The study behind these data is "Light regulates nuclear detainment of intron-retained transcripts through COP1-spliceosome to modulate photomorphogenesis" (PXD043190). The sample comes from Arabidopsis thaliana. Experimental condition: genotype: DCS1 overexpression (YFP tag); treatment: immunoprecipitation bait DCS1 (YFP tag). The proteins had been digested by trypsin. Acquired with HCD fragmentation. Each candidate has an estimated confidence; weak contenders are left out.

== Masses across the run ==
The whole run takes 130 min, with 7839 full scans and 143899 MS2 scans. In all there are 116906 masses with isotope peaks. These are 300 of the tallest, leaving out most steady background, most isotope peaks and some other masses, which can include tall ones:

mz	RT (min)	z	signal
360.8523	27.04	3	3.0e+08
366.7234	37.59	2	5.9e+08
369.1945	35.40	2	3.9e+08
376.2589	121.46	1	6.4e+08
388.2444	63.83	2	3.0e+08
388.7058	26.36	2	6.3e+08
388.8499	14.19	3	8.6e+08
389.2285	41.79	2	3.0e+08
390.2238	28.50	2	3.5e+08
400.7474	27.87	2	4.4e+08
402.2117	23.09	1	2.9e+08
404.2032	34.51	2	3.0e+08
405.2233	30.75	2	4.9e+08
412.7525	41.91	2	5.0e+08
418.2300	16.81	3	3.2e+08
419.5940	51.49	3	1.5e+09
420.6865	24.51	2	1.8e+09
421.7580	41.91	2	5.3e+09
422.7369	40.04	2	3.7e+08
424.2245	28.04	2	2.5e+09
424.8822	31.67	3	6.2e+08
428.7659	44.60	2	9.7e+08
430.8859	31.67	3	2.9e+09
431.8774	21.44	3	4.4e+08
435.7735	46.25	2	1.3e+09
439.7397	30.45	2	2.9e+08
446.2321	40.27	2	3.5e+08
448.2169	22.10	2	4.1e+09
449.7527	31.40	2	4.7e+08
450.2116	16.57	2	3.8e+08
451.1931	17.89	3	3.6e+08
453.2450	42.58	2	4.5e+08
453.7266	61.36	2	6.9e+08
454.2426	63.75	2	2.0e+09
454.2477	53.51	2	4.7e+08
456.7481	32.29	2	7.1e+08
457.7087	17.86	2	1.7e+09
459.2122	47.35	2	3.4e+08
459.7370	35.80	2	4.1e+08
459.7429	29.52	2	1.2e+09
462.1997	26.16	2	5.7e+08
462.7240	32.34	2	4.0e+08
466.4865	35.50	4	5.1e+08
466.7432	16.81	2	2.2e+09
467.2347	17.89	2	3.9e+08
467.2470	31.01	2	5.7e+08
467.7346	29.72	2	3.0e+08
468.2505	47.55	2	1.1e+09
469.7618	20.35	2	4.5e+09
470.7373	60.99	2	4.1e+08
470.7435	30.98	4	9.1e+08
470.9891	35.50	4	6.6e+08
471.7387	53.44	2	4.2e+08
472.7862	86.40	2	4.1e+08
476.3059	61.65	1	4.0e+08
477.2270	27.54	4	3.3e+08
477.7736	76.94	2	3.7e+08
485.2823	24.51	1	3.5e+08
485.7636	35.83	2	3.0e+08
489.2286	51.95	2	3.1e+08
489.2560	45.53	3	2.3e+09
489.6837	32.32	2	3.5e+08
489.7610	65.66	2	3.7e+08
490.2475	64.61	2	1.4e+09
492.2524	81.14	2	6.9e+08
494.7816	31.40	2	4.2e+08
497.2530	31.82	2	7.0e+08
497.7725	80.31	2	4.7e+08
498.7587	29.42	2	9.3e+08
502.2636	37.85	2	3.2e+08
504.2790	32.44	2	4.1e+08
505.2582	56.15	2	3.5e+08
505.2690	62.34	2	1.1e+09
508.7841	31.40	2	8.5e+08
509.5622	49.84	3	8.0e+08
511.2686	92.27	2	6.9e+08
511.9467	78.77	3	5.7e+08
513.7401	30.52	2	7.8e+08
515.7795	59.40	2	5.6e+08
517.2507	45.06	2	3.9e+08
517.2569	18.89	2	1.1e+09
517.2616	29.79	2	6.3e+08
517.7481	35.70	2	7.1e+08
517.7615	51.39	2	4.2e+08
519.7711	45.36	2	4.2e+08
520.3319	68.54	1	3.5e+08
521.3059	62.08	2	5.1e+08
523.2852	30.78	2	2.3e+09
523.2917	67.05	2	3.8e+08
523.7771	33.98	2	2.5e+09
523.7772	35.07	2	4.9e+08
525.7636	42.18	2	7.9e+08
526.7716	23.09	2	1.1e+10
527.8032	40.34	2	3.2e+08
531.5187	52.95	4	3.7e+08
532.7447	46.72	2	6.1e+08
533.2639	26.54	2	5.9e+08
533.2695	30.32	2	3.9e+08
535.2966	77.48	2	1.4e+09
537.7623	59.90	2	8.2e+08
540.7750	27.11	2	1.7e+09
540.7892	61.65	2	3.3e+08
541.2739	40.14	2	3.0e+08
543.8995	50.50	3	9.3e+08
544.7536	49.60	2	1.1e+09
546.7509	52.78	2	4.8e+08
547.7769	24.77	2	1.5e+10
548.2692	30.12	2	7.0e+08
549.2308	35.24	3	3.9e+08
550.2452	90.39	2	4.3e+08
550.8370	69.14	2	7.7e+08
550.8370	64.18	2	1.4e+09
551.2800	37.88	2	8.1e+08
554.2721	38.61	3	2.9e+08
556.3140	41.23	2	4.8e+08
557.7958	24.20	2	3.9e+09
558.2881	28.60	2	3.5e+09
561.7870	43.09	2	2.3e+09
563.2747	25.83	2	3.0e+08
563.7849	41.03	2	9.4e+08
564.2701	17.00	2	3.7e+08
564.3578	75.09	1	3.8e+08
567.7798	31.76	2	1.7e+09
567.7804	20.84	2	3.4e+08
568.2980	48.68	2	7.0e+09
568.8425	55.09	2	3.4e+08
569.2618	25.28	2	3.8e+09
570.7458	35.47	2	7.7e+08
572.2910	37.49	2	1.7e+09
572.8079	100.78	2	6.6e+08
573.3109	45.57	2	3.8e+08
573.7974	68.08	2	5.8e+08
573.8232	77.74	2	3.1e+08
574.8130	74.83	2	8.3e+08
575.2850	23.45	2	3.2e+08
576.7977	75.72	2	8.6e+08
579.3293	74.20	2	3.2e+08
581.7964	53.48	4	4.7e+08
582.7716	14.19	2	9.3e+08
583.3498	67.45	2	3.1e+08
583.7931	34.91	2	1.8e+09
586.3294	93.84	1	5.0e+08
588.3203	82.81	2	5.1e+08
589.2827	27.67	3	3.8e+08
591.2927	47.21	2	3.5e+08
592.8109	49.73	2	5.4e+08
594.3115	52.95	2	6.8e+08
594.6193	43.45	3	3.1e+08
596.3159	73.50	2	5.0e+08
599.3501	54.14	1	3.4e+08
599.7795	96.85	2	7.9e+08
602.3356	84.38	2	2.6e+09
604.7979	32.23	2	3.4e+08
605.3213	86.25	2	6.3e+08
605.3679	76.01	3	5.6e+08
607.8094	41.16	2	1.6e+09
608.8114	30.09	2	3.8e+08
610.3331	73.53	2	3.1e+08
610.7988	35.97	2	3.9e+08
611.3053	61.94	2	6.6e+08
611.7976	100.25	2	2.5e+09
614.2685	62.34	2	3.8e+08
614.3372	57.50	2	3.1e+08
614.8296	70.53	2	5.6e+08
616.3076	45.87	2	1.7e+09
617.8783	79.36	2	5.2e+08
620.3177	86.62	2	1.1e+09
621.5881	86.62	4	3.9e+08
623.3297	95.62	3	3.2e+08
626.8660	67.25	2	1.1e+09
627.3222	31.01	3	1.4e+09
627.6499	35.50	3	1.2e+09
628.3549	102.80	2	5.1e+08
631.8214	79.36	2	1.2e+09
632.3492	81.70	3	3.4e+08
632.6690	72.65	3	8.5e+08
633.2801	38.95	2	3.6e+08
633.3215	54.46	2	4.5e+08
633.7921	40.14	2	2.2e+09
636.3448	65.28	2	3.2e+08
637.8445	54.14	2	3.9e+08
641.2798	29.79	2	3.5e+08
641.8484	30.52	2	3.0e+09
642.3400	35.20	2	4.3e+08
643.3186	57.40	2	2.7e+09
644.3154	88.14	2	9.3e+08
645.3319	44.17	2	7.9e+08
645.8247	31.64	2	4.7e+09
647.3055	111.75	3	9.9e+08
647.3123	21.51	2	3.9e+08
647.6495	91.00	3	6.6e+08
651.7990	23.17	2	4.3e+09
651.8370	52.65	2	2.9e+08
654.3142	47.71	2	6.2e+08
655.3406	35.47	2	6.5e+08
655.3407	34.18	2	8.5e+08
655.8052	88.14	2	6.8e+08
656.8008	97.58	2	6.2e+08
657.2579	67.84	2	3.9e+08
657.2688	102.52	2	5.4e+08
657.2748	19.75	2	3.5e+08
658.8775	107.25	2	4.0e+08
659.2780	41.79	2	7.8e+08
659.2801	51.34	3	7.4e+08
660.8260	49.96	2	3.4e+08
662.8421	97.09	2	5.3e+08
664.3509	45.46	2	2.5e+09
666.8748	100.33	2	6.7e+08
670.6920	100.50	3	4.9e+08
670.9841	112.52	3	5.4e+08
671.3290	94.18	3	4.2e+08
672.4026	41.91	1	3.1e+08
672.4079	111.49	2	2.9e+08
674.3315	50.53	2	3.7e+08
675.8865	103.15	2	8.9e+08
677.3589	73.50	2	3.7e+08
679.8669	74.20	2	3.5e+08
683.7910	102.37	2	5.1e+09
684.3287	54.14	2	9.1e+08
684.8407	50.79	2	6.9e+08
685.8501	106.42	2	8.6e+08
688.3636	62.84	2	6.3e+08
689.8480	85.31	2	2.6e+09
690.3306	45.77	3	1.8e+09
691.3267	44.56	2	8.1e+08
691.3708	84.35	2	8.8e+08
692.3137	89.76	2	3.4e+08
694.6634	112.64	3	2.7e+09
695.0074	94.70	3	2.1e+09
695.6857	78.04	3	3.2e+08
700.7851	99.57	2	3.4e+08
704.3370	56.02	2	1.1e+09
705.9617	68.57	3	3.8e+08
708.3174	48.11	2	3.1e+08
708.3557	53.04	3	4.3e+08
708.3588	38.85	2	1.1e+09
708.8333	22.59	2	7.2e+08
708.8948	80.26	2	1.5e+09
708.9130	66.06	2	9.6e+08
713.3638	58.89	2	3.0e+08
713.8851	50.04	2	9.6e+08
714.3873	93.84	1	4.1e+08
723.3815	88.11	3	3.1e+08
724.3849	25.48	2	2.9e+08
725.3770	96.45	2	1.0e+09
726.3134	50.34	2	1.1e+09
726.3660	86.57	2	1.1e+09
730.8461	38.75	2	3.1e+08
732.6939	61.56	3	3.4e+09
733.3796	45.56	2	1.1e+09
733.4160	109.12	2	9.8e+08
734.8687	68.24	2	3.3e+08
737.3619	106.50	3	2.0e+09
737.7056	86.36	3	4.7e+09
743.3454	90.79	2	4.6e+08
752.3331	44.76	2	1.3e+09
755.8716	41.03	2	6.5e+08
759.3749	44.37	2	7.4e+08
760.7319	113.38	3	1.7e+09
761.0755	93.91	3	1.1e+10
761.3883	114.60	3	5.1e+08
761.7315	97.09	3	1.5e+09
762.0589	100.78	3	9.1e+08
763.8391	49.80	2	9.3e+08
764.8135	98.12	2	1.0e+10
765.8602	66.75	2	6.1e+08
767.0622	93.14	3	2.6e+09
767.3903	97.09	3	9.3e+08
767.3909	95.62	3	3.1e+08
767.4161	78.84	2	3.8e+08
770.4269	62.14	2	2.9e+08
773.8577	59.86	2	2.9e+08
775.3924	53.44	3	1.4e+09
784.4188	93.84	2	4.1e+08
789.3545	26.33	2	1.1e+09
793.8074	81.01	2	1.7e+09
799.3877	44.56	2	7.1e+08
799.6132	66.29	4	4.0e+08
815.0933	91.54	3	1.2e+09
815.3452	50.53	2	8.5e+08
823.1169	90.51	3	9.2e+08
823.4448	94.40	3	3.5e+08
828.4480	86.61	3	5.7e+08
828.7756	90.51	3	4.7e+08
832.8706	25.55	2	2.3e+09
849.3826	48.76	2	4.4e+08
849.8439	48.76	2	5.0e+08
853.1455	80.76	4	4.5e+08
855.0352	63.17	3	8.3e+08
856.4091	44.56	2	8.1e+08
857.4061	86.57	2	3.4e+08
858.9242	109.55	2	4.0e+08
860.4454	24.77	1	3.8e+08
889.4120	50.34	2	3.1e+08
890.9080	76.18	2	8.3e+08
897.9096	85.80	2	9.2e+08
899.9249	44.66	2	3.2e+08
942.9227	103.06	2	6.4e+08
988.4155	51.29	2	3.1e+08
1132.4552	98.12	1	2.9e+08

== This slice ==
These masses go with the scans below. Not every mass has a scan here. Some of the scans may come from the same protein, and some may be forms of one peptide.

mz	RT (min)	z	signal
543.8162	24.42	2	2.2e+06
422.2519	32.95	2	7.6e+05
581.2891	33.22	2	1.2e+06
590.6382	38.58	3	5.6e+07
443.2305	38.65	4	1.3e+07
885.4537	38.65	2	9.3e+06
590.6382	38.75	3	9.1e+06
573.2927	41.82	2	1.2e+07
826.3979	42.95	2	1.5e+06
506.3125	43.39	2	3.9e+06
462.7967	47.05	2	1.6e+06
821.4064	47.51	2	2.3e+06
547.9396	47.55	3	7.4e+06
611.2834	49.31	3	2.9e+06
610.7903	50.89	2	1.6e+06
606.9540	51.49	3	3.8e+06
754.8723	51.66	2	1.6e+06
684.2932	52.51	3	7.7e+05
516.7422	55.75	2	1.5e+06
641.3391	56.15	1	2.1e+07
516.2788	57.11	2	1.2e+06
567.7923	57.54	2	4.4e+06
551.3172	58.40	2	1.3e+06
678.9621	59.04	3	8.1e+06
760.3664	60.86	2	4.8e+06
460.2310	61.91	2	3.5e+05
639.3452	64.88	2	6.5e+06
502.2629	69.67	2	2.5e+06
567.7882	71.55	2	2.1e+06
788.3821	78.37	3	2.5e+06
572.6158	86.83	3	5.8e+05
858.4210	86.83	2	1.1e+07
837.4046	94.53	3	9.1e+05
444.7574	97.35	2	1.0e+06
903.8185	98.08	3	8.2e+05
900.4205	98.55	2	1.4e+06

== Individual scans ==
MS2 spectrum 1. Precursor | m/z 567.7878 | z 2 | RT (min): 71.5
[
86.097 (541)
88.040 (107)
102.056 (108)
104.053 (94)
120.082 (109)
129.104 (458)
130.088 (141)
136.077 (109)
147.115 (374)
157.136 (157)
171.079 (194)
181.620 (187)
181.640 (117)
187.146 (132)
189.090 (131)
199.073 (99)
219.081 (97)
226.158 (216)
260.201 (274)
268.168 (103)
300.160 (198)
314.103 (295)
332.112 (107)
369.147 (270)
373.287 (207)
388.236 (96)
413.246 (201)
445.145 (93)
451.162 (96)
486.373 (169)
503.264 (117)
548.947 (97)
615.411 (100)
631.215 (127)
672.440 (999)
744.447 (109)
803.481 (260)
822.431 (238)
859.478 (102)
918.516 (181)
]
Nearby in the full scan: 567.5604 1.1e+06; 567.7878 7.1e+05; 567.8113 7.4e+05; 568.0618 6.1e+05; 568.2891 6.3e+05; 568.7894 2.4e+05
Annotated peaks: Imm-L/I at 86.097, Imm-D at 88.040, a1 at 102.056, Imm-M at 104.053, y1-H2O at 129.104, y1-NH3 at 130.088, y1 at 147.115, a2 at 189.090, b2-H2O at 199.073, y2 at 260.201, GEI internal at 300.160, b3-H2O at 314.103, b3 at 332.112, y3 at 373.287, GEIL internal at 413.246, b4-H2O at 445.145, y4 at 486.373, y5 at 615.411, b6-H2O at 631.215, y6 at 672.440, y7 at 803.481, y8 at 918.516
First choice: ESDMGEILLK
Reliability: 99%
Also possible: none
Probable co-eluting peptide: LTAIPKPEGSVTDVDLKDVNR (4+, m/z 567.56): y3 at 388.236, y4 at 503.264, y6 at 744.447, y7 at 859.478

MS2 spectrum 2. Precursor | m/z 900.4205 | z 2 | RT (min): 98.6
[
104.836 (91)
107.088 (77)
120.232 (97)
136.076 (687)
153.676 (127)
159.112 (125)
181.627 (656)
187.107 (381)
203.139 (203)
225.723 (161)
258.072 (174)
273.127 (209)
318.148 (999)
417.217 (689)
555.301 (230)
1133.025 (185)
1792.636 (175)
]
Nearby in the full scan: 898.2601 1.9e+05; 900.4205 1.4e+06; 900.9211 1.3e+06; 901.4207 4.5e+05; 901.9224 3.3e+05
Annotated peaks: Imm-Y at 136.076, a2 at 159.112, b2 at 187.107, y2 at 203.139, b3 at 318.148, b4 at 417.217, b6-H2O at 555.301
First choice: SVMVVGVDDSEQSTYAL
Reliability: 90%
Also possible: none

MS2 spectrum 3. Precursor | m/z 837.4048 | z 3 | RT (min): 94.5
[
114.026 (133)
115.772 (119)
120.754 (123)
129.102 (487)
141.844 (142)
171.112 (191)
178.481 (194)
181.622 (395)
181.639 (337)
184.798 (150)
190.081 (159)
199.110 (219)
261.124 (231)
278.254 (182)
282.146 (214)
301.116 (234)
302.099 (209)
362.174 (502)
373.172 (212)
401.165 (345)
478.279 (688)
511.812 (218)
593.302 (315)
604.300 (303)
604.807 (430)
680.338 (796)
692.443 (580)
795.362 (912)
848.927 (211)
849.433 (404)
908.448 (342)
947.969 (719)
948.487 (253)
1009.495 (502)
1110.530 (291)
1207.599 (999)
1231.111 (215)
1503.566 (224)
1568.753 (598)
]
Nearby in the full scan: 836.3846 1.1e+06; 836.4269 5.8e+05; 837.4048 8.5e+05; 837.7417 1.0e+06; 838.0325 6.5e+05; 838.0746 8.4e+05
Annotated peaks: TP-CO internal at 171.112, TP internal at 199.110, PY internal at 261.124, b3 at 301.116, GED internal at 302.099, GEDV internal at 401.165, y4 at 478.279, y5 at 593.302, y11++ at 604.300, y11++ 13C at 604.807, y6 at 680.338, y7 at 795.362, y15++ at 848.927, b16-H2O++ at 849.433, y8 at 908.448, y9 at 1009.495, y10 at 1110.530, y11 at 1207.599, y14 at 1568.753
First choice: DGQGEDVIKPYTPTTLDSDVGRF
Reliability: 99%
Also possible: none

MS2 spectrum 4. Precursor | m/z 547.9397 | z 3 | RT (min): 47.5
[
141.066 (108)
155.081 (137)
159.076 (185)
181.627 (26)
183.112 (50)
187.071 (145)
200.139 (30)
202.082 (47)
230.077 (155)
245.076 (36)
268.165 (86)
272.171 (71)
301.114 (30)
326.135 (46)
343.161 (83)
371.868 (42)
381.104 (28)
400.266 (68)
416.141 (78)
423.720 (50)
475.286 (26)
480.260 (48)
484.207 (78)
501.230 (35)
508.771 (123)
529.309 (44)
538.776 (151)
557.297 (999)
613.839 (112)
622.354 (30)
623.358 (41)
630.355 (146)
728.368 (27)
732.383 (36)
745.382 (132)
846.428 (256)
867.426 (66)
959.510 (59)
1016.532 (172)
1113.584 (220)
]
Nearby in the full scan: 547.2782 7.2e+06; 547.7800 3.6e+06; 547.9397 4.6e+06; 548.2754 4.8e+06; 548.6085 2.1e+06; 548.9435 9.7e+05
Annotated peaks: PG internal at 155.081, a2 at 159.076, b2 at 187.071, ND-CO internal at 202.082, ND internal at 230.077, LPG internal at 268.165, y2 at 272.171, b3 at 301.114, NDL internal at 343.161, y3 at 400.266, b4 at 416.141, y7++ at 423.720, y8++ at 480.260, y9++ at 508.771, y4 at 529.309, y10++ at 557.297, y11++ at 613.839, y5 at 630.355, y13++ at 728.368, y6 at 745.382, y7 at 846.428, y8 at 959.510, y9 at 1016.532, y10 at 1113.584
First choice: GENDLPGLTDTEKPR
Reliability: 99%
Also possible: none

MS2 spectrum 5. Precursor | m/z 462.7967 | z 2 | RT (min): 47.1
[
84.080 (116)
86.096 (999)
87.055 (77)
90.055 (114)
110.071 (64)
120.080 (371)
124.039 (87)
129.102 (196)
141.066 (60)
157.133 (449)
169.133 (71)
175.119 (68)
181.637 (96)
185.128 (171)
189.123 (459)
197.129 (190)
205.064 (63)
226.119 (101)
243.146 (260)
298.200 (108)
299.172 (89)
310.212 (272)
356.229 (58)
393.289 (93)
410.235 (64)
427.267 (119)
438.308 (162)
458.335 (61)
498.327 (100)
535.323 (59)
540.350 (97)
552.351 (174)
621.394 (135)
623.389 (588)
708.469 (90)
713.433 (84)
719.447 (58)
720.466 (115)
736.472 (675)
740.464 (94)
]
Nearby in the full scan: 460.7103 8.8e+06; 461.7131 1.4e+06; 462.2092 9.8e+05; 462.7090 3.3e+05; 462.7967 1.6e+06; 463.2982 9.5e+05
Annotated peaks: Imm-K-NH3 at 84.080, Imm-L/I at 86.096, Imm-N at 87.055, y1 at 90.055, a2 at 157.133, PV-CO internal at 169.133, b2 at 185.128, y2 at 189.123, PV internal at 197.129, NK internal at 243.146, b3 at 299.172, PVI internal at 310.212, LNK internal at 356.229, b4-NH3 at 410.235, b4 at 427.267, KPVI internal at 438.308, y5 at 498.327, b6 at 623.389, b7-NH3 at 719.447, b7 at 736.472, y7 at 740.464
First choice: ALNKPVIVA
Reliability: 99%
Also possible: none

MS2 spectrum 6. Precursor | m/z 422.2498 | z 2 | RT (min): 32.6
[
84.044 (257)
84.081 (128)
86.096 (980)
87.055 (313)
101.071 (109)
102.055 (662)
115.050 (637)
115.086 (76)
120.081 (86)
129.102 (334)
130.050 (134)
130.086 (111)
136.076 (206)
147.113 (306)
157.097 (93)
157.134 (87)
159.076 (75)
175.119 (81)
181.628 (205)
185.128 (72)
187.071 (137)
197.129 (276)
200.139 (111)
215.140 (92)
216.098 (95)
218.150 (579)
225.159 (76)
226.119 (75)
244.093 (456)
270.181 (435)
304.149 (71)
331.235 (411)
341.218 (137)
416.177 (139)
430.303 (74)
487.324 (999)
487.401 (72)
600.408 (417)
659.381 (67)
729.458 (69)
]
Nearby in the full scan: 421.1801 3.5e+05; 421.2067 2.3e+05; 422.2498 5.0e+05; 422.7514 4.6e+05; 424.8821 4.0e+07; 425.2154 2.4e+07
Annotated peaks: Imm-E-H2O at 84.044, Imm-K-NH3 at 84.081, Imm-L/I at 86.096, a2 at 87.055, Imm-E at 102.055, b2 at 115.050, y1-H2O at 129.102, y1-NH3 at 130.086, y1 at 147.113, GV internal at 157.097, IA-CO internal at 157.134, GE-CO internal at 159.076, IA internal at 185.128, GE internal at 187.071, y2-H2O at 200.139, a3 at 216.098, y2 at 218.150, b3 at 244.093, IGV internal at 270.181, y3 at 331.235, GVIA internal at 341.218, y4 at 430.303, y5 at 487.324, y6 at 600.408, y7 at 729.458
First choice: GGEIGVIAK
Reliability: 99%
Also possible: none

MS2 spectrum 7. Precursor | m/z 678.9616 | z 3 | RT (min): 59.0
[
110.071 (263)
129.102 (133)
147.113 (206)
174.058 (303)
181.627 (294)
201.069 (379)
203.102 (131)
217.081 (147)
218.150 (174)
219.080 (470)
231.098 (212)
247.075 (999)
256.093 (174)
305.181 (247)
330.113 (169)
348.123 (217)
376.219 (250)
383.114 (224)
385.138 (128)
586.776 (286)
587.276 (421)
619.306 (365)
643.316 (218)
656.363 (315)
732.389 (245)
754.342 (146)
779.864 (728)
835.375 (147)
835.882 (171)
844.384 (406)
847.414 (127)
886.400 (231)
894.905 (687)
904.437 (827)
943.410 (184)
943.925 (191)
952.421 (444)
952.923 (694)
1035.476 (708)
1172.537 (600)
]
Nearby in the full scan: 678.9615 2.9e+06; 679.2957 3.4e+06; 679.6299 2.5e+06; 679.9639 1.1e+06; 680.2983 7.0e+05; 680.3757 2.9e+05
Annotated peaks: Imm-H at 110.071, y1-H2O at 129.102, y1 at 147.113, TE-CO internal at 203.102, DT internal at 217.081, y2 at 218.150, a2 at 219.080, TE internal at 231.098, b2 at 247.075, y3 at 305.181, b3-H2O at 330.113, b3 at 348.123, y4 at 376.219, y12++ at 586.776, y7 at 619.306, y13++ at 643.316, y8 at 732.389, y16++ at 779.864, y17-H2O++ at 835.375, y17-H2O++ 13C at 835.882, y17++ at 844.384, y9 at 847.414, y18-NH3++ at 886.400, y18++ at 894.905, y10 at 904.437, y19-H2O++ at 943.410, y19++ at 952.421, y19++ 13C at 952.923, y11 at 1035.476, y12 at 1172.537
First choice: MDTEGSEIHMGDLGGEASAK
Reliability: 99%
Also possible: none

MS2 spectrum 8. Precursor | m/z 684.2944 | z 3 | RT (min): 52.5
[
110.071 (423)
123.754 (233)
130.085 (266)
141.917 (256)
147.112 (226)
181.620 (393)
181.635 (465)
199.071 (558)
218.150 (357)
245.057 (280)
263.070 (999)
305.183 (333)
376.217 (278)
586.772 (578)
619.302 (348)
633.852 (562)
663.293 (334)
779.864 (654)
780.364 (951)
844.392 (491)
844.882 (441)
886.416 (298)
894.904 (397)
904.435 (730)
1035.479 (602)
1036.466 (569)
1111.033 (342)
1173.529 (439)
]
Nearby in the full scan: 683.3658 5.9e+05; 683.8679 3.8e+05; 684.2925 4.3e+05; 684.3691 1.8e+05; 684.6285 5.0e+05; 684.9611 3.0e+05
Relative to scan 7, the neutral mass is about 16.00 Da heavier. Recurring here: that scan's y4, y7, y10, y11, y12++, y16++, y17++ and y18++. Moved by the same mass: scan 7's b2 to 263.070.
Annotated peaks: Imm-H at 110.071, y1-NH3 at 130.085, y1 at 147.112, b2-CH4SO at 199.071, y2 at 218.150, b2-H2O at 245.057, b2 at 263.070, y3 at 305.183, y4 at 376.217, y12++ at 586.772, y7 at 619.302, y16++ at 779.864, y16++ 13C at 780.364, y17++ at 844.392, y10-H2O at 886.416, y18++ at 894.904, y10 at 904.435, y11 at 1035.479
First choice: M(+15.99)DTEGSEIHMGDLGGEASAK
Reliability: 99%
Also possible: none

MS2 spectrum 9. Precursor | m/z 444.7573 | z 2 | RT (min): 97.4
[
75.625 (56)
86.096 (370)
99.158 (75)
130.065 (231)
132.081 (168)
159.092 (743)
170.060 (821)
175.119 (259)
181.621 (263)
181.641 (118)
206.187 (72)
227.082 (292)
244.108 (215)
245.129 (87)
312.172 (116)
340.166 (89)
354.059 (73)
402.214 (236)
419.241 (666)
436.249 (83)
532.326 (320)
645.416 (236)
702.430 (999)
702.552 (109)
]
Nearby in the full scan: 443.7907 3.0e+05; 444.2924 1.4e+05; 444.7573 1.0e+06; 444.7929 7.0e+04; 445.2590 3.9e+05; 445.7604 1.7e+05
Annotated peaks: Imm-L/I at 86.096, Imm-W at 159.092, y1 at 175.119, b2 at 244.108, PF internal at 245.129, y3-NH3 at 402.214, y3 at 419.241, parent-NH3++ at 436.249, y4 at 532.326, y5 at 645.416, y6 at 702.430
First choice: WGLIPFR
Reliability: 99%
Also possible: none

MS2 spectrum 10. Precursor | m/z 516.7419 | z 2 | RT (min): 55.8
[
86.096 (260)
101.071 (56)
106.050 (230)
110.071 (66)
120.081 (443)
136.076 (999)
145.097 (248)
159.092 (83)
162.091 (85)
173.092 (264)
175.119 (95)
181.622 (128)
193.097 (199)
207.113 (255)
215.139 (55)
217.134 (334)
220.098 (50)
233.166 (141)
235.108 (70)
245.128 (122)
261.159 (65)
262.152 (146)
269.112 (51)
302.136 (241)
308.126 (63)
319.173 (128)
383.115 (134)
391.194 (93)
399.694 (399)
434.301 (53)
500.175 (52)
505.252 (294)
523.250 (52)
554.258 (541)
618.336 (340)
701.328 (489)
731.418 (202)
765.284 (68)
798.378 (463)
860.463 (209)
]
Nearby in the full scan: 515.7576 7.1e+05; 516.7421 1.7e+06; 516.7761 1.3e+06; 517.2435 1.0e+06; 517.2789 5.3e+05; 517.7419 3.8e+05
Annotated peaks: Imm-F at 120.081, Imm-Y at 136.076, y1 at 175.119, a2 at 207.113, b2 at 235.108, y2-NH3 at 245.128, y2 at 262.152, y3 at 391.194, y6++ at 399.694, y4 at 554.258, y5 at 701.328, y6 at 798.378
First choice: FSPFYESR
Reliability: 99%
Also possible: none

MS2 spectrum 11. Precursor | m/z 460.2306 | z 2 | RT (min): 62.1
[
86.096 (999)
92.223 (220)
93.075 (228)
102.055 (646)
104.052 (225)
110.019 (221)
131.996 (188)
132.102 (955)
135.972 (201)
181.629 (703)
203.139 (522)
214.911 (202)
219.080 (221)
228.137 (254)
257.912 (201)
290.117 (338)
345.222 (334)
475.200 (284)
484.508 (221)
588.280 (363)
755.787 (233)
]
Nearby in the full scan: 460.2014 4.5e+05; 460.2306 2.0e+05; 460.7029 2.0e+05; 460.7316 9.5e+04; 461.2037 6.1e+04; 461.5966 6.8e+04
Annotated peaks: Imm-L/I at 86.096, Imm-E at 102.055, Imm-M at 104.052, y1 at 132.102, y2 at 203.139, b2 at 219.080, b3 at 290.117, b5 at 475.200, b6 at 588.280
First choice: AM(+15.99)AANLEAL
Reliability: 99%
Also possible: none

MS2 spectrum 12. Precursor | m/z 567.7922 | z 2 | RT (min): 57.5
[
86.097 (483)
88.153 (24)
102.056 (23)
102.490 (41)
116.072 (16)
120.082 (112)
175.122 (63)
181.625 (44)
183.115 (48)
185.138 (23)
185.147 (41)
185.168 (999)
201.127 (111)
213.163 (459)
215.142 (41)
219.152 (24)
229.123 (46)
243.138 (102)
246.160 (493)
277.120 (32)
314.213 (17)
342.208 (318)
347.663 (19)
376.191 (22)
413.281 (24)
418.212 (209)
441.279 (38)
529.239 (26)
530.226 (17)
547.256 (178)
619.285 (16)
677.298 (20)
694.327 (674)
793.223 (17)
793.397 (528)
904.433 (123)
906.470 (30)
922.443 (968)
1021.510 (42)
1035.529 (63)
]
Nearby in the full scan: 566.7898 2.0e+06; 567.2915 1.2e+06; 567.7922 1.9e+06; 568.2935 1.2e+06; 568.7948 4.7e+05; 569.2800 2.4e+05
Annotated peaks: Imm-L/I at 86.097, Imm-E at 102.056, Imm-F at 120.082, y1 at 175.122, a2 at 185.168, EV-CO internal at 201.127, b2 at 213.163, IE-CO internal at 215.142, EV internal at 229.123, IE internal at 243.138, y2 at 246.160, FE internal at 277.120, a3 at 314.213, b3 at 342.208, y6++ at 347.663, EVF internal at 376.191, a4 at 413.281, y4 at 418.212, b4 at 441.279, y5-NH3 at 530.226, y5 at 547.256, y6-NH3 at 677.298, y6 at 694.327, y7 at 793.397, y8-H2O at 904.433, y8 at 922.443, y9 at 1035.529
First choice: VIEVFEGDAR
Reliability: 99%
Also possible: none

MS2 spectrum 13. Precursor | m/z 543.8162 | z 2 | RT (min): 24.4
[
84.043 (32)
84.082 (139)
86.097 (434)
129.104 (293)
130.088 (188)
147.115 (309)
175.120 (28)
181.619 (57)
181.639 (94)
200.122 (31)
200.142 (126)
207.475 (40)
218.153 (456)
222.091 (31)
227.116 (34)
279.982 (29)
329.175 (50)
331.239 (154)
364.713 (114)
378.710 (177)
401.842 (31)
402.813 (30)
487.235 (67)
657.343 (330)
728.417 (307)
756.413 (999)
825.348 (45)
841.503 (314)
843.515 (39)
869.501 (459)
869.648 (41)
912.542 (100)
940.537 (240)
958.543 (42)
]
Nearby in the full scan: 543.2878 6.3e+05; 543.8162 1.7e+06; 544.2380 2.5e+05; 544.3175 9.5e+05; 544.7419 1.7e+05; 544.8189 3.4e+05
Against scan 6, this peptide measures about 243.13 Da heavier. The peaks in common include that scan's y1, y2 and y3. Moved by the same mass: that scan's b3 to 487.235 (b5 here).
Annotated peaks: Imm-K-NH3 at 84.082, Imm-L/I at 86.097, y1-H2O at 129.104, y1-NH3 at 130.088, y1 at 147.115, y2-H2O at 200.142, y2 at 218.153, b2-NH3 at 227.116, b7++ at 329.175, y3 at 331.239, b8++ at 378.710, b5 at 487.235, b7 at 657.343, a8 at 728.417, b8 at 756.413, a9 at 841.503, y9 at 843.515, b9 at 869.501, a10 at 912.542, b10 at 940.537
First choice: SRGGEIGVIAK
Reliability: 98%
Also possible: none

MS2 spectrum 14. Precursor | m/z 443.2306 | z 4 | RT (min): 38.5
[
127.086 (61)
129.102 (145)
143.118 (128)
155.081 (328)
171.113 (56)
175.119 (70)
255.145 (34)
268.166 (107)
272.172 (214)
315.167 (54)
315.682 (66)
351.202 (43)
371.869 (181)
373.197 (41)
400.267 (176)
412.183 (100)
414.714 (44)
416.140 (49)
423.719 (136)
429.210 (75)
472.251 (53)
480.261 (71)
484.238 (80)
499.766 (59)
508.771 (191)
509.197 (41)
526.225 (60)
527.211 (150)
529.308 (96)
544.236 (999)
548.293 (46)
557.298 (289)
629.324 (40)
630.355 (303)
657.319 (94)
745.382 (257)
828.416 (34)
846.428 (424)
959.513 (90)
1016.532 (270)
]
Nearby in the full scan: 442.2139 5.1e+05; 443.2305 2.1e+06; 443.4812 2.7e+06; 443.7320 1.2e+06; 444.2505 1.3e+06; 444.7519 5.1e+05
Against scan 4, this peptide measures about 128.10 Da heavier. Recurring here: scan 4's y6, y7, y7++, y8, y8++, y9, y9++ and y10++. Moved by the same mass: scan 4's b2 to 315.167 (b3 here), b3 to 429.210 (b4 here), b4 to 544.236 (b5 here).
Annotated peaks: PG-CO internal at 127.086, GL-CO internal at 143.118, PG internal at 155.081, GL internal at 171.113, y1 at 175.119, y2-NH3 at 255.145, LPG internal at 268.166, y2 at 272.172, b3 at 315.167, y5++ at 315.682, y10+++ at 371.869, y6++ at 373.197, y3 at 400.267, b4-NH3 at 412.183, y7-H2O++ at 414.714, GEND internal at 416.140, y7++ at 423.719, b4 at 429.210, y8++ at 480.261, PGLTD internal at 484.238, y9-H2O++ at 499.766, y9++ at 508.771, b5-H2O at 526.225, b5-NH3 at 527.211, y4 at 529.308, b5 at 544.236, y10-H2O++ at 548.293, y10++ at 557.298, a6 at 629.324, y5 at 630.355, b6 at 657.319, y6 at 745.382, y7-H2O at 828.416, y7 at 846.428, y8 at 959.513, y9 at 1016.532
First choice: KGENDLPGLTDTEKPR
Reliability: 99%
Also possible: none

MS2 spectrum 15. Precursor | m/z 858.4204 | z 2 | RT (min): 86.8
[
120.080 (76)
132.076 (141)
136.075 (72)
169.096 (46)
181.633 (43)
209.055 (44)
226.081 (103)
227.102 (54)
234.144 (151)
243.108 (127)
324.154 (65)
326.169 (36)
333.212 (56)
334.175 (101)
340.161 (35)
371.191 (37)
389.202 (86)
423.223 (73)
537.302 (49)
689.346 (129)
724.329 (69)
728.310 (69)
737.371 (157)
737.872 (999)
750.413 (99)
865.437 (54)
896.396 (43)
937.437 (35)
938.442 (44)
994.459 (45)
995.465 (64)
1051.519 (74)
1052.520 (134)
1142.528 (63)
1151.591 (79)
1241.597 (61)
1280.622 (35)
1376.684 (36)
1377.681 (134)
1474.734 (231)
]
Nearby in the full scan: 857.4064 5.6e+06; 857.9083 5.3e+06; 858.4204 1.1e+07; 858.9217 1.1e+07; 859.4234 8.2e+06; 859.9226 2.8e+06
Annotated peaks: Imm-F at 120.080, b2-NH3 at 226.081, y2 at 234.144, b2 at 243.108, PPE internal at 324.154, PEV internal at 326.169, y3 at 333.212, FVS internal at 334.175, b3 at 340.161, PPEV internal at 423.223, y5 at 537.302, PPEVWD internal at 724.329, y14++ at 737.371, y8 at 750.413, y9 at 865.437, y10 at 1051.519, y13 at 1376.684
First choice: NQPPEVWDGGVGFVSK
Reliability: 99%
Also possible: none

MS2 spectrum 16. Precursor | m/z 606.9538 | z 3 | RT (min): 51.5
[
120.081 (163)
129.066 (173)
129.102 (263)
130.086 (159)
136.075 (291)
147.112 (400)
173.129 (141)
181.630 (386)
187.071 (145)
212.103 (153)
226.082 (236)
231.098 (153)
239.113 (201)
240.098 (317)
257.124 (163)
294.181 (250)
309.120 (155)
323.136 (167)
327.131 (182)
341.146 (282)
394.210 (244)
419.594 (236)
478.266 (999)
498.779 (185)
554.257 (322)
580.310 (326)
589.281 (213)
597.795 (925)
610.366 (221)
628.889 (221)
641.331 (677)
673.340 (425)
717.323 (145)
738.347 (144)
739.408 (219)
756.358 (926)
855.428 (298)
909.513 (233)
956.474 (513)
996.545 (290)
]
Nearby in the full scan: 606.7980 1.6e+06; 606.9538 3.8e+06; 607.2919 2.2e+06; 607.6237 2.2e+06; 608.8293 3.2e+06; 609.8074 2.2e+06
Annotated peaks: y1-H2O at 129.102, y1-NH3 at 130.086, Imm-Y at 136.075, y1 at 147.112, y3++ at 173.129, b2-H2O at 226.082, b3-H2O at 327.131, y9++ at 498.779, y10++ at 580.310, y5 at 610.366, y12++ at 673.340, y6 at 739.408, y8 at 909.513, y9 at 996.545
First choice: ENTEGEYSGLEHQVVK
Reliability: 99%
Also possible: none

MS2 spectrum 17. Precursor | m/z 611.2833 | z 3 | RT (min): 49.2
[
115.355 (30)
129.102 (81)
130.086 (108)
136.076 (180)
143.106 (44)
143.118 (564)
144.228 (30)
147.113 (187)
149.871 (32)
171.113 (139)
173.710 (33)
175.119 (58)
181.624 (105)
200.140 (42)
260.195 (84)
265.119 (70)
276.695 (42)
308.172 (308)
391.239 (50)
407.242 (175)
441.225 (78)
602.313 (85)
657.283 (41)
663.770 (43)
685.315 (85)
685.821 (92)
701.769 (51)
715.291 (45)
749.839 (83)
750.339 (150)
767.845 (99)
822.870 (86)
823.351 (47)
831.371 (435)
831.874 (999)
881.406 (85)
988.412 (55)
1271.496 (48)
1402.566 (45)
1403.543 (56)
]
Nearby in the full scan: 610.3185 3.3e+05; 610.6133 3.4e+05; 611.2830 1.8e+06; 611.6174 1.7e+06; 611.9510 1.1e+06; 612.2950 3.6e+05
Annotated peaks: none
First choice: no confident match

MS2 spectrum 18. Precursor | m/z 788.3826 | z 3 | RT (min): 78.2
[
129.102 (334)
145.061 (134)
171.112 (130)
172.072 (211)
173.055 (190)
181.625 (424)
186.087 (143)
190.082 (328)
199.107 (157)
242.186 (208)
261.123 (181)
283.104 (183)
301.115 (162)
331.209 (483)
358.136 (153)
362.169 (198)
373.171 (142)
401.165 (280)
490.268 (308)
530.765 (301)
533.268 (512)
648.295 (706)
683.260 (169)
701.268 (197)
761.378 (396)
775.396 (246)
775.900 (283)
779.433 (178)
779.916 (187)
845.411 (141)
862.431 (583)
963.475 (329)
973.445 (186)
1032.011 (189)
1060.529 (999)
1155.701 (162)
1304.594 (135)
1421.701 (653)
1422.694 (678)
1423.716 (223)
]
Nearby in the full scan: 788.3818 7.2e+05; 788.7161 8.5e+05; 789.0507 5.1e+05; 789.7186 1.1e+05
Relative to scan 3, the neutral mass is about 147.07 Da lighter. Recurring here: that scan's b3. Shifted by that mass: scan 3's y4 to 331.209 (y3 here), y6 to 533.268 (y5 here), y7 to 648.295 (y6 here), y8 to 761.378 (y7 here), y9 to 862.431 (y8 here).
Annotated peaks: a2 at 145.061, TP-CO internal at 171.112, b2 at 173.055, GQ internal at 186.087, TP internal at 199.107, IK internal at 242.186, PY internal at 261.123, b3-H2O at 283.104, b3 at 301.115, y3 at 331.209, b4 at 358.136, PYT internal at 362.169, GEDV internal at 401.165, KPYT internal at 490.268, y10++ at 530.765, y5 at 533.268, y6 at 648.295, b7-H2O at 683.260, b7 at 701.268, y7 at 761.378, y14++ at 775.396, y14++ 13C at 775.900, y8 at 862.431, y9 at 963.475, y19++ at 1032.011, y10 at 1060.529, y13 at 1421.701, y13 13C at 1422.694
First choice: DGQGEDVIKPYTPTTLDSDVGR
Reliability: 99%
Also possible: none

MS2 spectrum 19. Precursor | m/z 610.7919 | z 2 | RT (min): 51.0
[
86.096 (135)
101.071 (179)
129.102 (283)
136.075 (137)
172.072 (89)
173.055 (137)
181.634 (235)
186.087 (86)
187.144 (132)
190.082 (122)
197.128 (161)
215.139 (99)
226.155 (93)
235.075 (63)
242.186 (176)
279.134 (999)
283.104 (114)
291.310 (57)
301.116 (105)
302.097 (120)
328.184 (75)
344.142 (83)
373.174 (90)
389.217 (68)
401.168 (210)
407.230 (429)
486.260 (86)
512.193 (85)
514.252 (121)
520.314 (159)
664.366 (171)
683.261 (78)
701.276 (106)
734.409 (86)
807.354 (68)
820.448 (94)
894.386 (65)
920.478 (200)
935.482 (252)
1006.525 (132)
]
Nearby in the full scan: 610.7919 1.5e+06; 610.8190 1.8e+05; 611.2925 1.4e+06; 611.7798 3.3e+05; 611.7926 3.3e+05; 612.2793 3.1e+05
Compared with scan 18, this peptide measures about 1142.56 Da lighter. Recurring here: scan 18's b2, b3 and b7.
Annotated peaks: Imm-L/I at 86.096, Imm-Q at 101.071, Imm-Y at 136.075, b2 at 173.055, GQ internal at 186.087, KP internal at 226.155, IK internal at 242.186, y2 at 279.134, b3-H2O at 283.104, b3 at 301.116, GED internal at 302.097, y3-H2O at 389.217, GEDV internal at 401.168, y3 at 407.230, y4 at 520.314, b7-H2O at 683.261, b7 at 701.276, y6 at 734.409, y8 at 920.478
First choice: DGQGEDVIKPY
Reliability: 99%
Also possible: none

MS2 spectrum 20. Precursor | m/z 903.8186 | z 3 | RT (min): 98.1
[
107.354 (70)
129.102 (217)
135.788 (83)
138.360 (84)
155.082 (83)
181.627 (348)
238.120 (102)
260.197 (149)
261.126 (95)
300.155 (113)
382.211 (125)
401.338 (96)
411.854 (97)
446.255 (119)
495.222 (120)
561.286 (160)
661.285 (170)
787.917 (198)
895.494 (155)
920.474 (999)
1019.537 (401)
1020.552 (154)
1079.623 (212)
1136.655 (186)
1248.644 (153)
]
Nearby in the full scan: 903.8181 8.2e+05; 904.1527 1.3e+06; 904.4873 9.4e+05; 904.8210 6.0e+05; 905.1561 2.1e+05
Annotated peaks: y1-H2O at 129.102, GP internal at 155.082, y2 at 260.197, AEV internal at 300.155, PNAV internal at 382.211, y4 at 446.255, y5 at 561.286, PYVDAD internal at 661.285, b18-NH3++ at 787.917, b10 at 895.494, y8 at 920.474, y9 at 1019.537, b12 at 1079.623, b13 at 1136.655
First choice: AKPNAVSAVGLAGPGTAEVVPYVDADLK
Reliability: 90%
Also possible: none

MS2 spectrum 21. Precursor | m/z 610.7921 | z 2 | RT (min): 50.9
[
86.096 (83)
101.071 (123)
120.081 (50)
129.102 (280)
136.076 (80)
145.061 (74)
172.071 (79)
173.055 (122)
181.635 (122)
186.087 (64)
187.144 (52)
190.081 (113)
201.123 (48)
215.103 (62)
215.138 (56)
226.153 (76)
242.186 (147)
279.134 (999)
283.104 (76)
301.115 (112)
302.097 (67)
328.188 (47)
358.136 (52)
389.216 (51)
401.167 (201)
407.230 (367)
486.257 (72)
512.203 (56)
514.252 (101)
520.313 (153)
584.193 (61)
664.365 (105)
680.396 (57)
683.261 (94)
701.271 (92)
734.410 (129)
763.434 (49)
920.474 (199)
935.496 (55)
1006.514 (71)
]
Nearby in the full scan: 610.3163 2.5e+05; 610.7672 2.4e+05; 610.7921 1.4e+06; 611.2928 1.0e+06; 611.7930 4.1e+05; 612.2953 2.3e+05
Same precursor as scan 19 and at about the same time. Recurring here: scan 19's b2, b3, b7, y2, y3, y4, y6 and y8.
Annotated peaks: Imm-L/I at 86.096, Imm-Q at 101.071, Imm-Y at 136.076, a2 at 145.061, b2 at 173.055, GQ internal at 186.087, DV internal at 215.103, KP internal at 226.153, IK internal at 242.186, y2 at 279.134, b3-H2O at 283.104, b3 at 301.115, GED internal at 302.097, DVI internal at 328.188, b4 at 358.136, y3-H2O at 389.216, GEDV internal at 401.167, y3 at 407.230, y4 at 520.313, b6-H2O at 584.193, b7-H2O at 683.261, b7 at 701.271, y6 at 734.410, y8 at 920.474
First choice: DGQGEDVIKPY
Reliability: 99%
Also possible: none

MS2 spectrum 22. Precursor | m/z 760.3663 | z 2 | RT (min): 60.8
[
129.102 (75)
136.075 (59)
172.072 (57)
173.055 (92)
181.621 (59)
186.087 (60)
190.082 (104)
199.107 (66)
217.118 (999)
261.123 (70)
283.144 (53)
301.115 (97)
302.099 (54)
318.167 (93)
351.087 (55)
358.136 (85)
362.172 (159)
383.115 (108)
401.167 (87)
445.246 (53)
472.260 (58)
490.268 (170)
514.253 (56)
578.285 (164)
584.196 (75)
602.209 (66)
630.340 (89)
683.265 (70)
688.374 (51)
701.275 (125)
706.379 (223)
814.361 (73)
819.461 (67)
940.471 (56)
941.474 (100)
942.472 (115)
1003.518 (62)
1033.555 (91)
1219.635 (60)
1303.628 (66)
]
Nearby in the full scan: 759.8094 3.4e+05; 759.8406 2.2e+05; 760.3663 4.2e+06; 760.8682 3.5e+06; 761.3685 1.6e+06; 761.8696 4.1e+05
Relative to scan 21, this peptide measures about 299.15 Da heavier. The peaks in common include scan 21's b2, b3, b4 and b7. Shifted by that mass: that scan's y2 to 578.285 (y5 here), y3 to 706.379 (y6 here), y4 to 819.461 (y7 here), y6 to 1033.555 (y9 here), y8 to 1219.635 (y11 here).
Annotated peaks: Imm-Y at 136.075, b2 at 173.055, GQ internal at 186.087, y2-H2O at 199.107, y2 at 217.118, PY internal at 261.123, b3 at 301.115, GED internal at 302.099, y3 at 318.167, b4 at 358.136, PYT internal at 362.172, GEDV internal at 401.167, KPYT internal at 490.268, y5 at 578.285, b6-H2O at 584.196, b6 at 602.209, b7-H2O at 683.265, y6-H2O at 688.374, b7 at 701.275, y6 at 706.379, b8 at 814.361, y7 at 819.461, y9 at 1033.555, y11 at 1219.635, b12 at 1303.628
First choice: DGQGEDVIKPYTPT
Reliability: 99%
Also possible: none

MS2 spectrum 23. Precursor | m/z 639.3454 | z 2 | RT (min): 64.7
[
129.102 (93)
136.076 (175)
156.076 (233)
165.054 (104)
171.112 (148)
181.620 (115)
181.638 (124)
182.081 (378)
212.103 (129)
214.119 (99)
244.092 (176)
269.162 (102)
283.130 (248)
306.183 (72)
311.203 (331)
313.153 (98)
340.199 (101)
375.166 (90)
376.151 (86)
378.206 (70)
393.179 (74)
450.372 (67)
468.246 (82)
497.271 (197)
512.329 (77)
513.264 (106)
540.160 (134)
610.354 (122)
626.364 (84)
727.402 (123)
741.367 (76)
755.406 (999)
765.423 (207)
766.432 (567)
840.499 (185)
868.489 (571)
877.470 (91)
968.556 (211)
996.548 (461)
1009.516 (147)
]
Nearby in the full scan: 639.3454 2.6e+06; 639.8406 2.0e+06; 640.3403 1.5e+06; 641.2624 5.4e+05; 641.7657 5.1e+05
Annotated peaks: none
First choice: unknown

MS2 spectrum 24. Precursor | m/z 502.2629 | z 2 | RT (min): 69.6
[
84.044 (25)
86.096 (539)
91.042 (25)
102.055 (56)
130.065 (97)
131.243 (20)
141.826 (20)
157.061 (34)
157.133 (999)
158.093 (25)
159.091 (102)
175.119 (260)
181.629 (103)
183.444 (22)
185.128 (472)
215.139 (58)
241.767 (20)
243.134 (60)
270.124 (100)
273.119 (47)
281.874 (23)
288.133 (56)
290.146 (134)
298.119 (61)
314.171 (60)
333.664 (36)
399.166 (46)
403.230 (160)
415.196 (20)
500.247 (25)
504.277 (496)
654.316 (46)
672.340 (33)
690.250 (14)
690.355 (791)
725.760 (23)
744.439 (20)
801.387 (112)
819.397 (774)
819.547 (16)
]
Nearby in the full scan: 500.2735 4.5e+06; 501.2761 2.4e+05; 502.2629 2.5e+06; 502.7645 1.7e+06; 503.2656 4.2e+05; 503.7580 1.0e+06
Annotated peaks: Imm-E-H2O at 84.044, Imm-L/I at 86.096, Imm-E at 102.055, a2 at 157.133, y1-NH3 at 158.093, Imm-W at 159.091, y1 at 175.119, b2 at 185.128, TL internal at 215.139, LE internal at 243.134, WT-H2O internal at 270.124, y2-NH3 at 273.119, WT internal at 288.133, y2 at 290.146, b3 at 314.171, y3 at 403.230, b4 at 500.247, y4 at 504.277, y5-H2O at 672.340, y5 at 690.355, y6-H2O at 801.387, y6 at 819.397
First choice: ALEWTLDR
Reliability: 99%
Also possible: none

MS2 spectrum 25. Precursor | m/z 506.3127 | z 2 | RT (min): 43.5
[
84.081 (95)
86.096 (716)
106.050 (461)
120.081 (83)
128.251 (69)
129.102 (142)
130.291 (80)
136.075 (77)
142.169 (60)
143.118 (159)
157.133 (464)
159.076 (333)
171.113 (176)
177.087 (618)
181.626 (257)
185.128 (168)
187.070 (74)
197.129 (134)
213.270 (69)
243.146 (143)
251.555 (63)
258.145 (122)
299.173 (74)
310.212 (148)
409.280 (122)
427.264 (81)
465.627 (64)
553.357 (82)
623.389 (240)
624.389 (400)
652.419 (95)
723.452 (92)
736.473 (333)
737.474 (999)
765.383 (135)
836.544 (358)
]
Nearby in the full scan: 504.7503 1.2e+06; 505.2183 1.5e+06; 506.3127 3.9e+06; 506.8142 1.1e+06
Compared with scan 5, the neutral mass is about 87.03 Da heavier. The peaks in common include that scan's b2, b3, b4, b6 and b7. Shifted by that mass: scan 5's y1 to 177.087 (y2 here).
Annotated peaks: Imm-K-NH3 at 84.081, Imm-L/I at 86.096, y1 at 106.050, VA-CO internal at 143.118, a2 at 157.133, y2-H2O at 159.076, VA internal at 171.113, y2 at 177.087, b2 at 185.128, PV internal at 197.129, NK internal at 243.146, y3-H2O at 258.145, b3 at 299.173, PVI internal at 310.212, PVIV internal at 409.280, b4 at 427.264, b6 at 623.389, b7 at 736.473
First choice: ALNKPVIVAS
Reliability: 99%
Also possible: none

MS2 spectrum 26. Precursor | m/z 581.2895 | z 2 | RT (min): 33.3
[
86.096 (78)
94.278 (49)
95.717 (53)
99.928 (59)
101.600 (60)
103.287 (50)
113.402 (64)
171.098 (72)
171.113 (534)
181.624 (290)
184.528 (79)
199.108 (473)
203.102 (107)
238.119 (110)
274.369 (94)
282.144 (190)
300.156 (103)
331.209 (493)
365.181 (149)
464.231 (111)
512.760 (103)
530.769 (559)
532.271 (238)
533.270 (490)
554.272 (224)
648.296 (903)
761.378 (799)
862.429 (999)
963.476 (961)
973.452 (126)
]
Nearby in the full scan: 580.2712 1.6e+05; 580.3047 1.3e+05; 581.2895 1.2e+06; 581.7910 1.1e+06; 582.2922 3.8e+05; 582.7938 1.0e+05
Relative to scan 18, the neutral mass is about 1201.56 Da lighter. Recurring here: scan 18's y3, y5, y6, y7, y8, y9 and y10++.
Annotated peaks: Imm-L/I at 86.096, a2 at 171.113, b2 at 199.108, TT internal at 203.102, b3-H2O at 282.144, b3 at 300.156, y3 at 331.209, y10++ at 530.769, y5 at 533.270, y6 at 648.296, y7 at 761.378, y8 at 862.429, y9 at 963.476
First choice: TPTTLDSDVGR
Reliability: 99%
Also possible: none

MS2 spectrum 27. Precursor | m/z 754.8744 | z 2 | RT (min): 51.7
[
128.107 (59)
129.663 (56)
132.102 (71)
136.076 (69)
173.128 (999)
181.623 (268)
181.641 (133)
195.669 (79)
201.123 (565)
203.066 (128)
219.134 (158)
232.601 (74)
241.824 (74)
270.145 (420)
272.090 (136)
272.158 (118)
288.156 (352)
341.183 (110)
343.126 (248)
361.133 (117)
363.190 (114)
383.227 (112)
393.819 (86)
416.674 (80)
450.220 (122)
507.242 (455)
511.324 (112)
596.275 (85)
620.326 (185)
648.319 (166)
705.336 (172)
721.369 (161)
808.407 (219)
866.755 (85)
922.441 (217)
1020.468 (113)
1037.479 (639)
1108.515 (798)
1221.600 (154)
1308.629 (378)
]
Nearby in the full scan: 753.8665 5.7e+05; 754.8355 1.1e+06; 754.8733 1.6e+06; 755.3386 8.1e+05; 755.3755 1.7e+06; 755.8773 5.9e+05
Annotated peaks: a2 at 173.128, b2 at 201.123, b3-H2O at 270.145, SLA internal at 272.158, b3 at 288.156, GSSE internal at 361.133, y3 at 363.190, b4-H2O at 383.227, y4 at 450.220, y5 at 507.242, y6 at 620.326, y7 at 721.369, y8 at 808.407, y9 at 922.441, y10 at 1037.479, y11 at 1108.515, y12 at 1221.600, y13 at 1308.629
First choice: SLSLADNSTIGSSEK
Reliability: 99%
Also possible: none

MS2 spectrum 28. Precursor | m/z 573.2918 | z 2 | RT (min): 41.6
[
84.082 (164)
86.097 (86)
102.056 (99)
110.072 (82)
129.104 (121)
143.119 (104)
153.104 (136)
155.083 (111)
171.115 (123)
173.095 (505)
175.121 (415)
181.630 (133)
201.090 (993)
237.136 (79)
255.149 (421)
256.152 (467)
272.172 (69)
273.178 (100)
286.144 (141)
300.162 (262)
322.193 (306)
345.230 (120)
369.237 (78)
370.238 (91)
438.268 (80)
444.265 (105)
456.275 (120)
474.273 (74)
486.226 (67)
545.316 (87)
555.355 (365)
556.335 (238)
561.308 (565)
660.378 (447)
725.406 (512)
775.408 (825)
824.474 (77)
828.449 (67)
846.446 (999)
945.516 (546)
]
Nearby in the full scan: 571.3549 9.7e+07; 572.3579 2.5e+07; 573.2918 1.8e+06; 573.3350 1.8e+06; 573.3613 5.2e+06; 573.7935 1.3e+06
Annotated peaks: Imm-E at 102.056, VA-CO internal at 143.119, VA internal at 171.115, a2 at 173.095, y1 at 175.121, b2 at 201.090, VAD internal at 286.144, b3 at 300.162, y3 at 345.230, y4 at 474.273, b5 at 486.226, y5 at 561.308, y6 at 660.378, y7 at 775.408, y8 at 846.446, y9 at 945.516
First choice: AEVADVSEAVR
Reliability: 99%
Also possible: none

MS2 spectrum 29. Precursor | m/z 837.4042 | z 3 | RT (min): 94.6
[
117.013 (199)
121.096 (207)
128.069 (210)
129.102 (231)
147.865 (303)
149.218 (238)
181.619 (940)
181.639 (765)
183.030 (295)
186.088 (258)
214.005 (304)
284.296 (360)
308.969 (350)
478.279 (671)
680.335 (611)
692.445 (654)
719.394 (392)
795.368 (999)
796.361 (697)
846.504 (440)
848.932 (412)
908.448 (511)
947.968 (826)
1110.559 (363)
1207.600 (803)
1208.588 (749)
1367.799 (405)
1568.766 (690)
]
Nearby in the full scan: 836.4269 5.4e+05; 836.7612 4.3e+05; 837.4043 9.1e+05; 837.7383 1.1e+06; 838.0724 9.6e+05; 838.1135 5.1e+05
The same precursor as scan 3 and at about the same time. Recurring here: scan 3's y4, y6, y7, y8, y11, y14 and y15++.
Annotated peaks: GQ internal at 186.088, y4 at 478.279, y6 at 680.335, y7 at 795.368, b8-H2O at 796.361, y15++ at 848.932, y8 at 908.448, y10 at 1110.559, y11 at 1207.600, y14 at 1568.766
First choice: DGQGEDVIKPYTPTTLDSDVGRF
Reliability: 90%
Also possible: none

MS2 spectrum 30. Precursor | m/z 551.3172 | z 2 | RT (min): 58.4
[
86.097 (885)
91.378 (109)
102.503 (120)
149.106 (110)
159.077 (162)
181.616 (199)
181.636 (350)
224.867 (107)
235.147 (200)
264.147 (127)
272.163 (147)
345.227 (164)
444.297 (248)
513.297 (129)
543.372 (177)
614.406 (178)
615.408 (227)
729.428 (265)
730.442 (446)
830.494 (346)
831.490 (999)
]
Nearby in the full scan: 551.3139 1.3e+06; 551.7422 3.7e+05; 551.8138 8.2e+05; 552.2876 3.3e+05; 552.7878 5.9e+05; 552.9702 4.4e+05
Annotated peaks: Imm-L/I at 86.097, b2 at 159.077, b3 at 272.163, y3 at 345.227, y4 at 444.297, y5 at 543.372, y6 at 614.406, y7 at 729.428, y8 at 830.494
First choice: TGITDAVVVAR
Reliability: 99%
Also possible: none

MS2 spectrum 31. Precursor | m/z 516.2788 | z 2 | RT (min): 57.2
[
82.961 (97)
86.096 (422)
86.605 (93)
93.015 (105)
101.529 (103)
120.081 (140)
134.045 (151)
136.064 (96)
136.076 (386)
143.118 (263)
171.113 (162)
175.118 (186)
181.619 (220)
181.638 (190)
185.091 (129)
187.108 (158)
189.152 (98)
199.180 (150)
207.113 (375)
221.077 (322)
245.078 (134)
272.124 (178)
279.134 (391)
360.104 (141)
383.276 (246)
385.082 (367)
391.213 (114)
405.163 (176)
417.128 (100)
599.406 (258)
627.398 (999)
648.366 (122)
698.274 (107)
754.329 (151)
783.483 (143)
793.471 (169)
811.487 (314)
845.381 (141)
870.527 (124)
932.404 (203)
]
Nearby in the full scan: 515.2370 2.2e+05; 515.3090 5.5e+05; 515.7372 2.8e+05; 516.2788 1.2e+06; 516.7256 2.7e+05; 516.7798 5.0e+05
Annotated peaks: Imm-L/I at 86.096, Imm-F at 120.081, y1 at 134.045, a2 at 199.180, y2 at 221.077, PSS internal at 272.124, b3 at 383.276, y4 at 405.163, a5 at 599.406, b5 at 627.398, b7-H2O at 793.471, b7 at 811.487
First choice: LLRPFPSSD
Reliability: 95%
Also possible: none

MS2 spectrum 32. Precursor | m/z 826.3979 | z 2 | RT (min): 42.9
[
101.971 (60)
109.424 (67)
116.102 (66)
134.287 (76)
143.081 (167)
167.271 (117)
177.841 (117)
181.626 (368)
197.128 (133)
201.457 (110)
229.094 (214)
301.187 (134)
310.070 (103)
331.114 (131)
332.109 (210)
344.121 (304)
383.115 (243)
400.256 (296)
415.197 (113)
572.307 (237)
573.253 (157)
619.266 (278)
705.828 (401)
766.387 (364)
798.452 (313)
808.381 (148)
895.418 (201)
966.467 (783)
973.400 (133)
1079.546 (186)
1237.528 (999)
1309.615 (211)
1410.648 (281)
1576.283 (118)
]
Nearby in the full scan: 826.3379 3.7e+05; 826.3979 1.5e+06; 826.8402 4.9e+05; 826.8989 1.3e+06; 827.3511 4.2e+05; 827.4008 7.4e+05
Annotated peaks: b2 at 143.081, y3 at 301.187, TDD internal at 332.109, y4 at 400.256, y6 at 572.307, b6 at 573.253, y14++ at 705.828, y8 at 766.387, y9 at 895.418, y10 at 966.467, y11 at 1079.546, y13 at 1309.615, y14 at 1410.648
First choice: AAVTDDIAEGHGDVGPK
Reliability: 99%
Also possible: none

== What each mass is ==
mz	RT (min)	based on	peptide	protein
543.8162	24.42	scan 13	SRGGEIGVIAK	PKP1
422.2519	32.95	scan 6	GGEIGVIAK	PKP1
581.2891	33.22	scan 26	TPTTLDSDVGR	CBR1
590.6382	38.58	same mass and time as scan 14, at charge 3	KGENDLPGLTDTEKPR	RPS6A
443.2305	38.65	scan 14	KGENDLPGLTDTEKPR	RPS6A
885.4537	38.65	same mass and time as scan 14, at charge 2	KGENDLPGLTDTEKPR	RPS6A
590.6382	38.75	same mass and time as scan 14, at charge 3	KGENDLPGLTDTEKPR	RPS6A
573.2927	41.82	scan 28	AEVADVSEAVR	PKP1
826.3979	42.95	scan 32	AAVTDDIAEGHGDVGPK	NAD-ME2
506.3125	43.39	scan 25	ALNKPVIVAS	PKP1
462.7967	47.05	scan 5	ALNKPVIVA	PKP1
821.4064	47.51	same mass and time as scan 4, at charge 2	GENDLPGLTDTEKPR	RPS6A
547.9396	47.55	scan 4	GENDLPGLTDTEKPR	RPS6A
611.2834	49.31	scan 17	unassigned	-
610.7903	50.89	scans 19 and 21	DGQGEDVIKPY	CBR1
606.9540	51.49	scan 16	ENTEGEYSGLEHQVVK	IDH6
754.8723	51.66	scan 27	SLSLADNSTIGSSEK	Uncharacterized protein At4g24090 (Q84W50)
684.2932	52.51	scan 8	M(+15.99)DTEGSEIHMGDLGGEASAK	PKP1
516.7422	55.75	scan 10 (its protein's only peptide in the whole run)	FSPFYESR	PEX7 (rests on one peptide)
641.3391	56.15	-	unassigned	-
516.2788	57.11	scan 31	LLRPFPSSD	Uncharacterized protein At4g24090 (Q84W50)
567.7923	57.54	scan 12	VIEVFEGDAR	Adenine nucleotide alpha hydrolases-like superfamily protein (O82240)
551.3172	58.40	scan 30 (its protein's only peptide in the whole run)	TGITDAVVVAR	OFUT29 (rests on one peptide)
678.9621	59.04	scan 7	MDTEGSEIHMGDLGGEASAK	PKP1
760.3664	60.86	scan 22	DGQGEDVIKPYTPT	CBR1
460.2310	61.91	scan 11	AM(+15.99)AANLEAL	CBR1
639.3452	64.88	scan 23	unassigned	-
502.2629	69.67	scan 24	ALEWTLDR	Adenine nucleotide alpha hydrolases-like superfamily protein (O82240)
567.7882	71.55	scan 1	ESDMGEILLK	hypothetical protein (A0A7G2EX33)
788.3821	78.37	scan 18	DGQGEDVIKPYTPTTLDSDVGR	CBR1
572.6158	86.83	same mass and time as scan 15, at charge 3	NQPPEVWDGGVGFVSK	CBR1
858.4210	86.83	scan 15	NQPPEVWDGGVGFVSK	CBR1
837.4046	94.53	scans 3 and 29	DGQGEDVIKPYTPTTLDSDVGRF	CBR1
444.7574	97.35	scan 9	WGLIPFR	PKP1
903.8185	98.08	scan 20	AKPNAVSAVGLAGPGTAEVVPYVDADLK	Adenine nucleotide alpha hydrolases-like superfamily protein (O82240)
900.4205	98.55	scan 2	SVMVVGVDDSEQSTYAL	Adenine nucleotide alpha hydrolases-like superfamily protein (O82240)

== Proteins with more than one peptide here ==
- Scans 2, 12, 20 and 24: 4 peptides of Adenine nucleotide alpha hydrolases-like superfamily protein (At2g47710, O82240). These scans cover residues 8-30, 48-75 and 98-107 of its 162 residues.
- Scans 3, 11, 15, 18, 19, 21, 22, 26 and 29: 7 peptides of NADH--cytochrome b5 reductase 1 (CBR1, Q9ZNT1). These scans cover residues 90-112, 221-236 and 263-271 of its 281 residues.
- Scans 4 and 14: 2 peptides of Small ribosomal subunit protein eS6z (RPS6A, O48549). These scans cover residues 118-133 of its 250 residues.
- Scans 5, 6, 7, 8, 9, 13, 25 and 28: 7 peptides of Plastidial pyruvate kinase 1, chloroplastic (PKP1, Q9LIK0). These scans cover residues 180-199, 334-344, 393-402, 417-427 and 544-550 of its 596 residues.
- Scans 27 and 31: 2 peptides of Uncharacterized protein At4g24090 (At4g24090, Q84W50). These scans cover residues 150-164 and 300-308 of its 308 residues.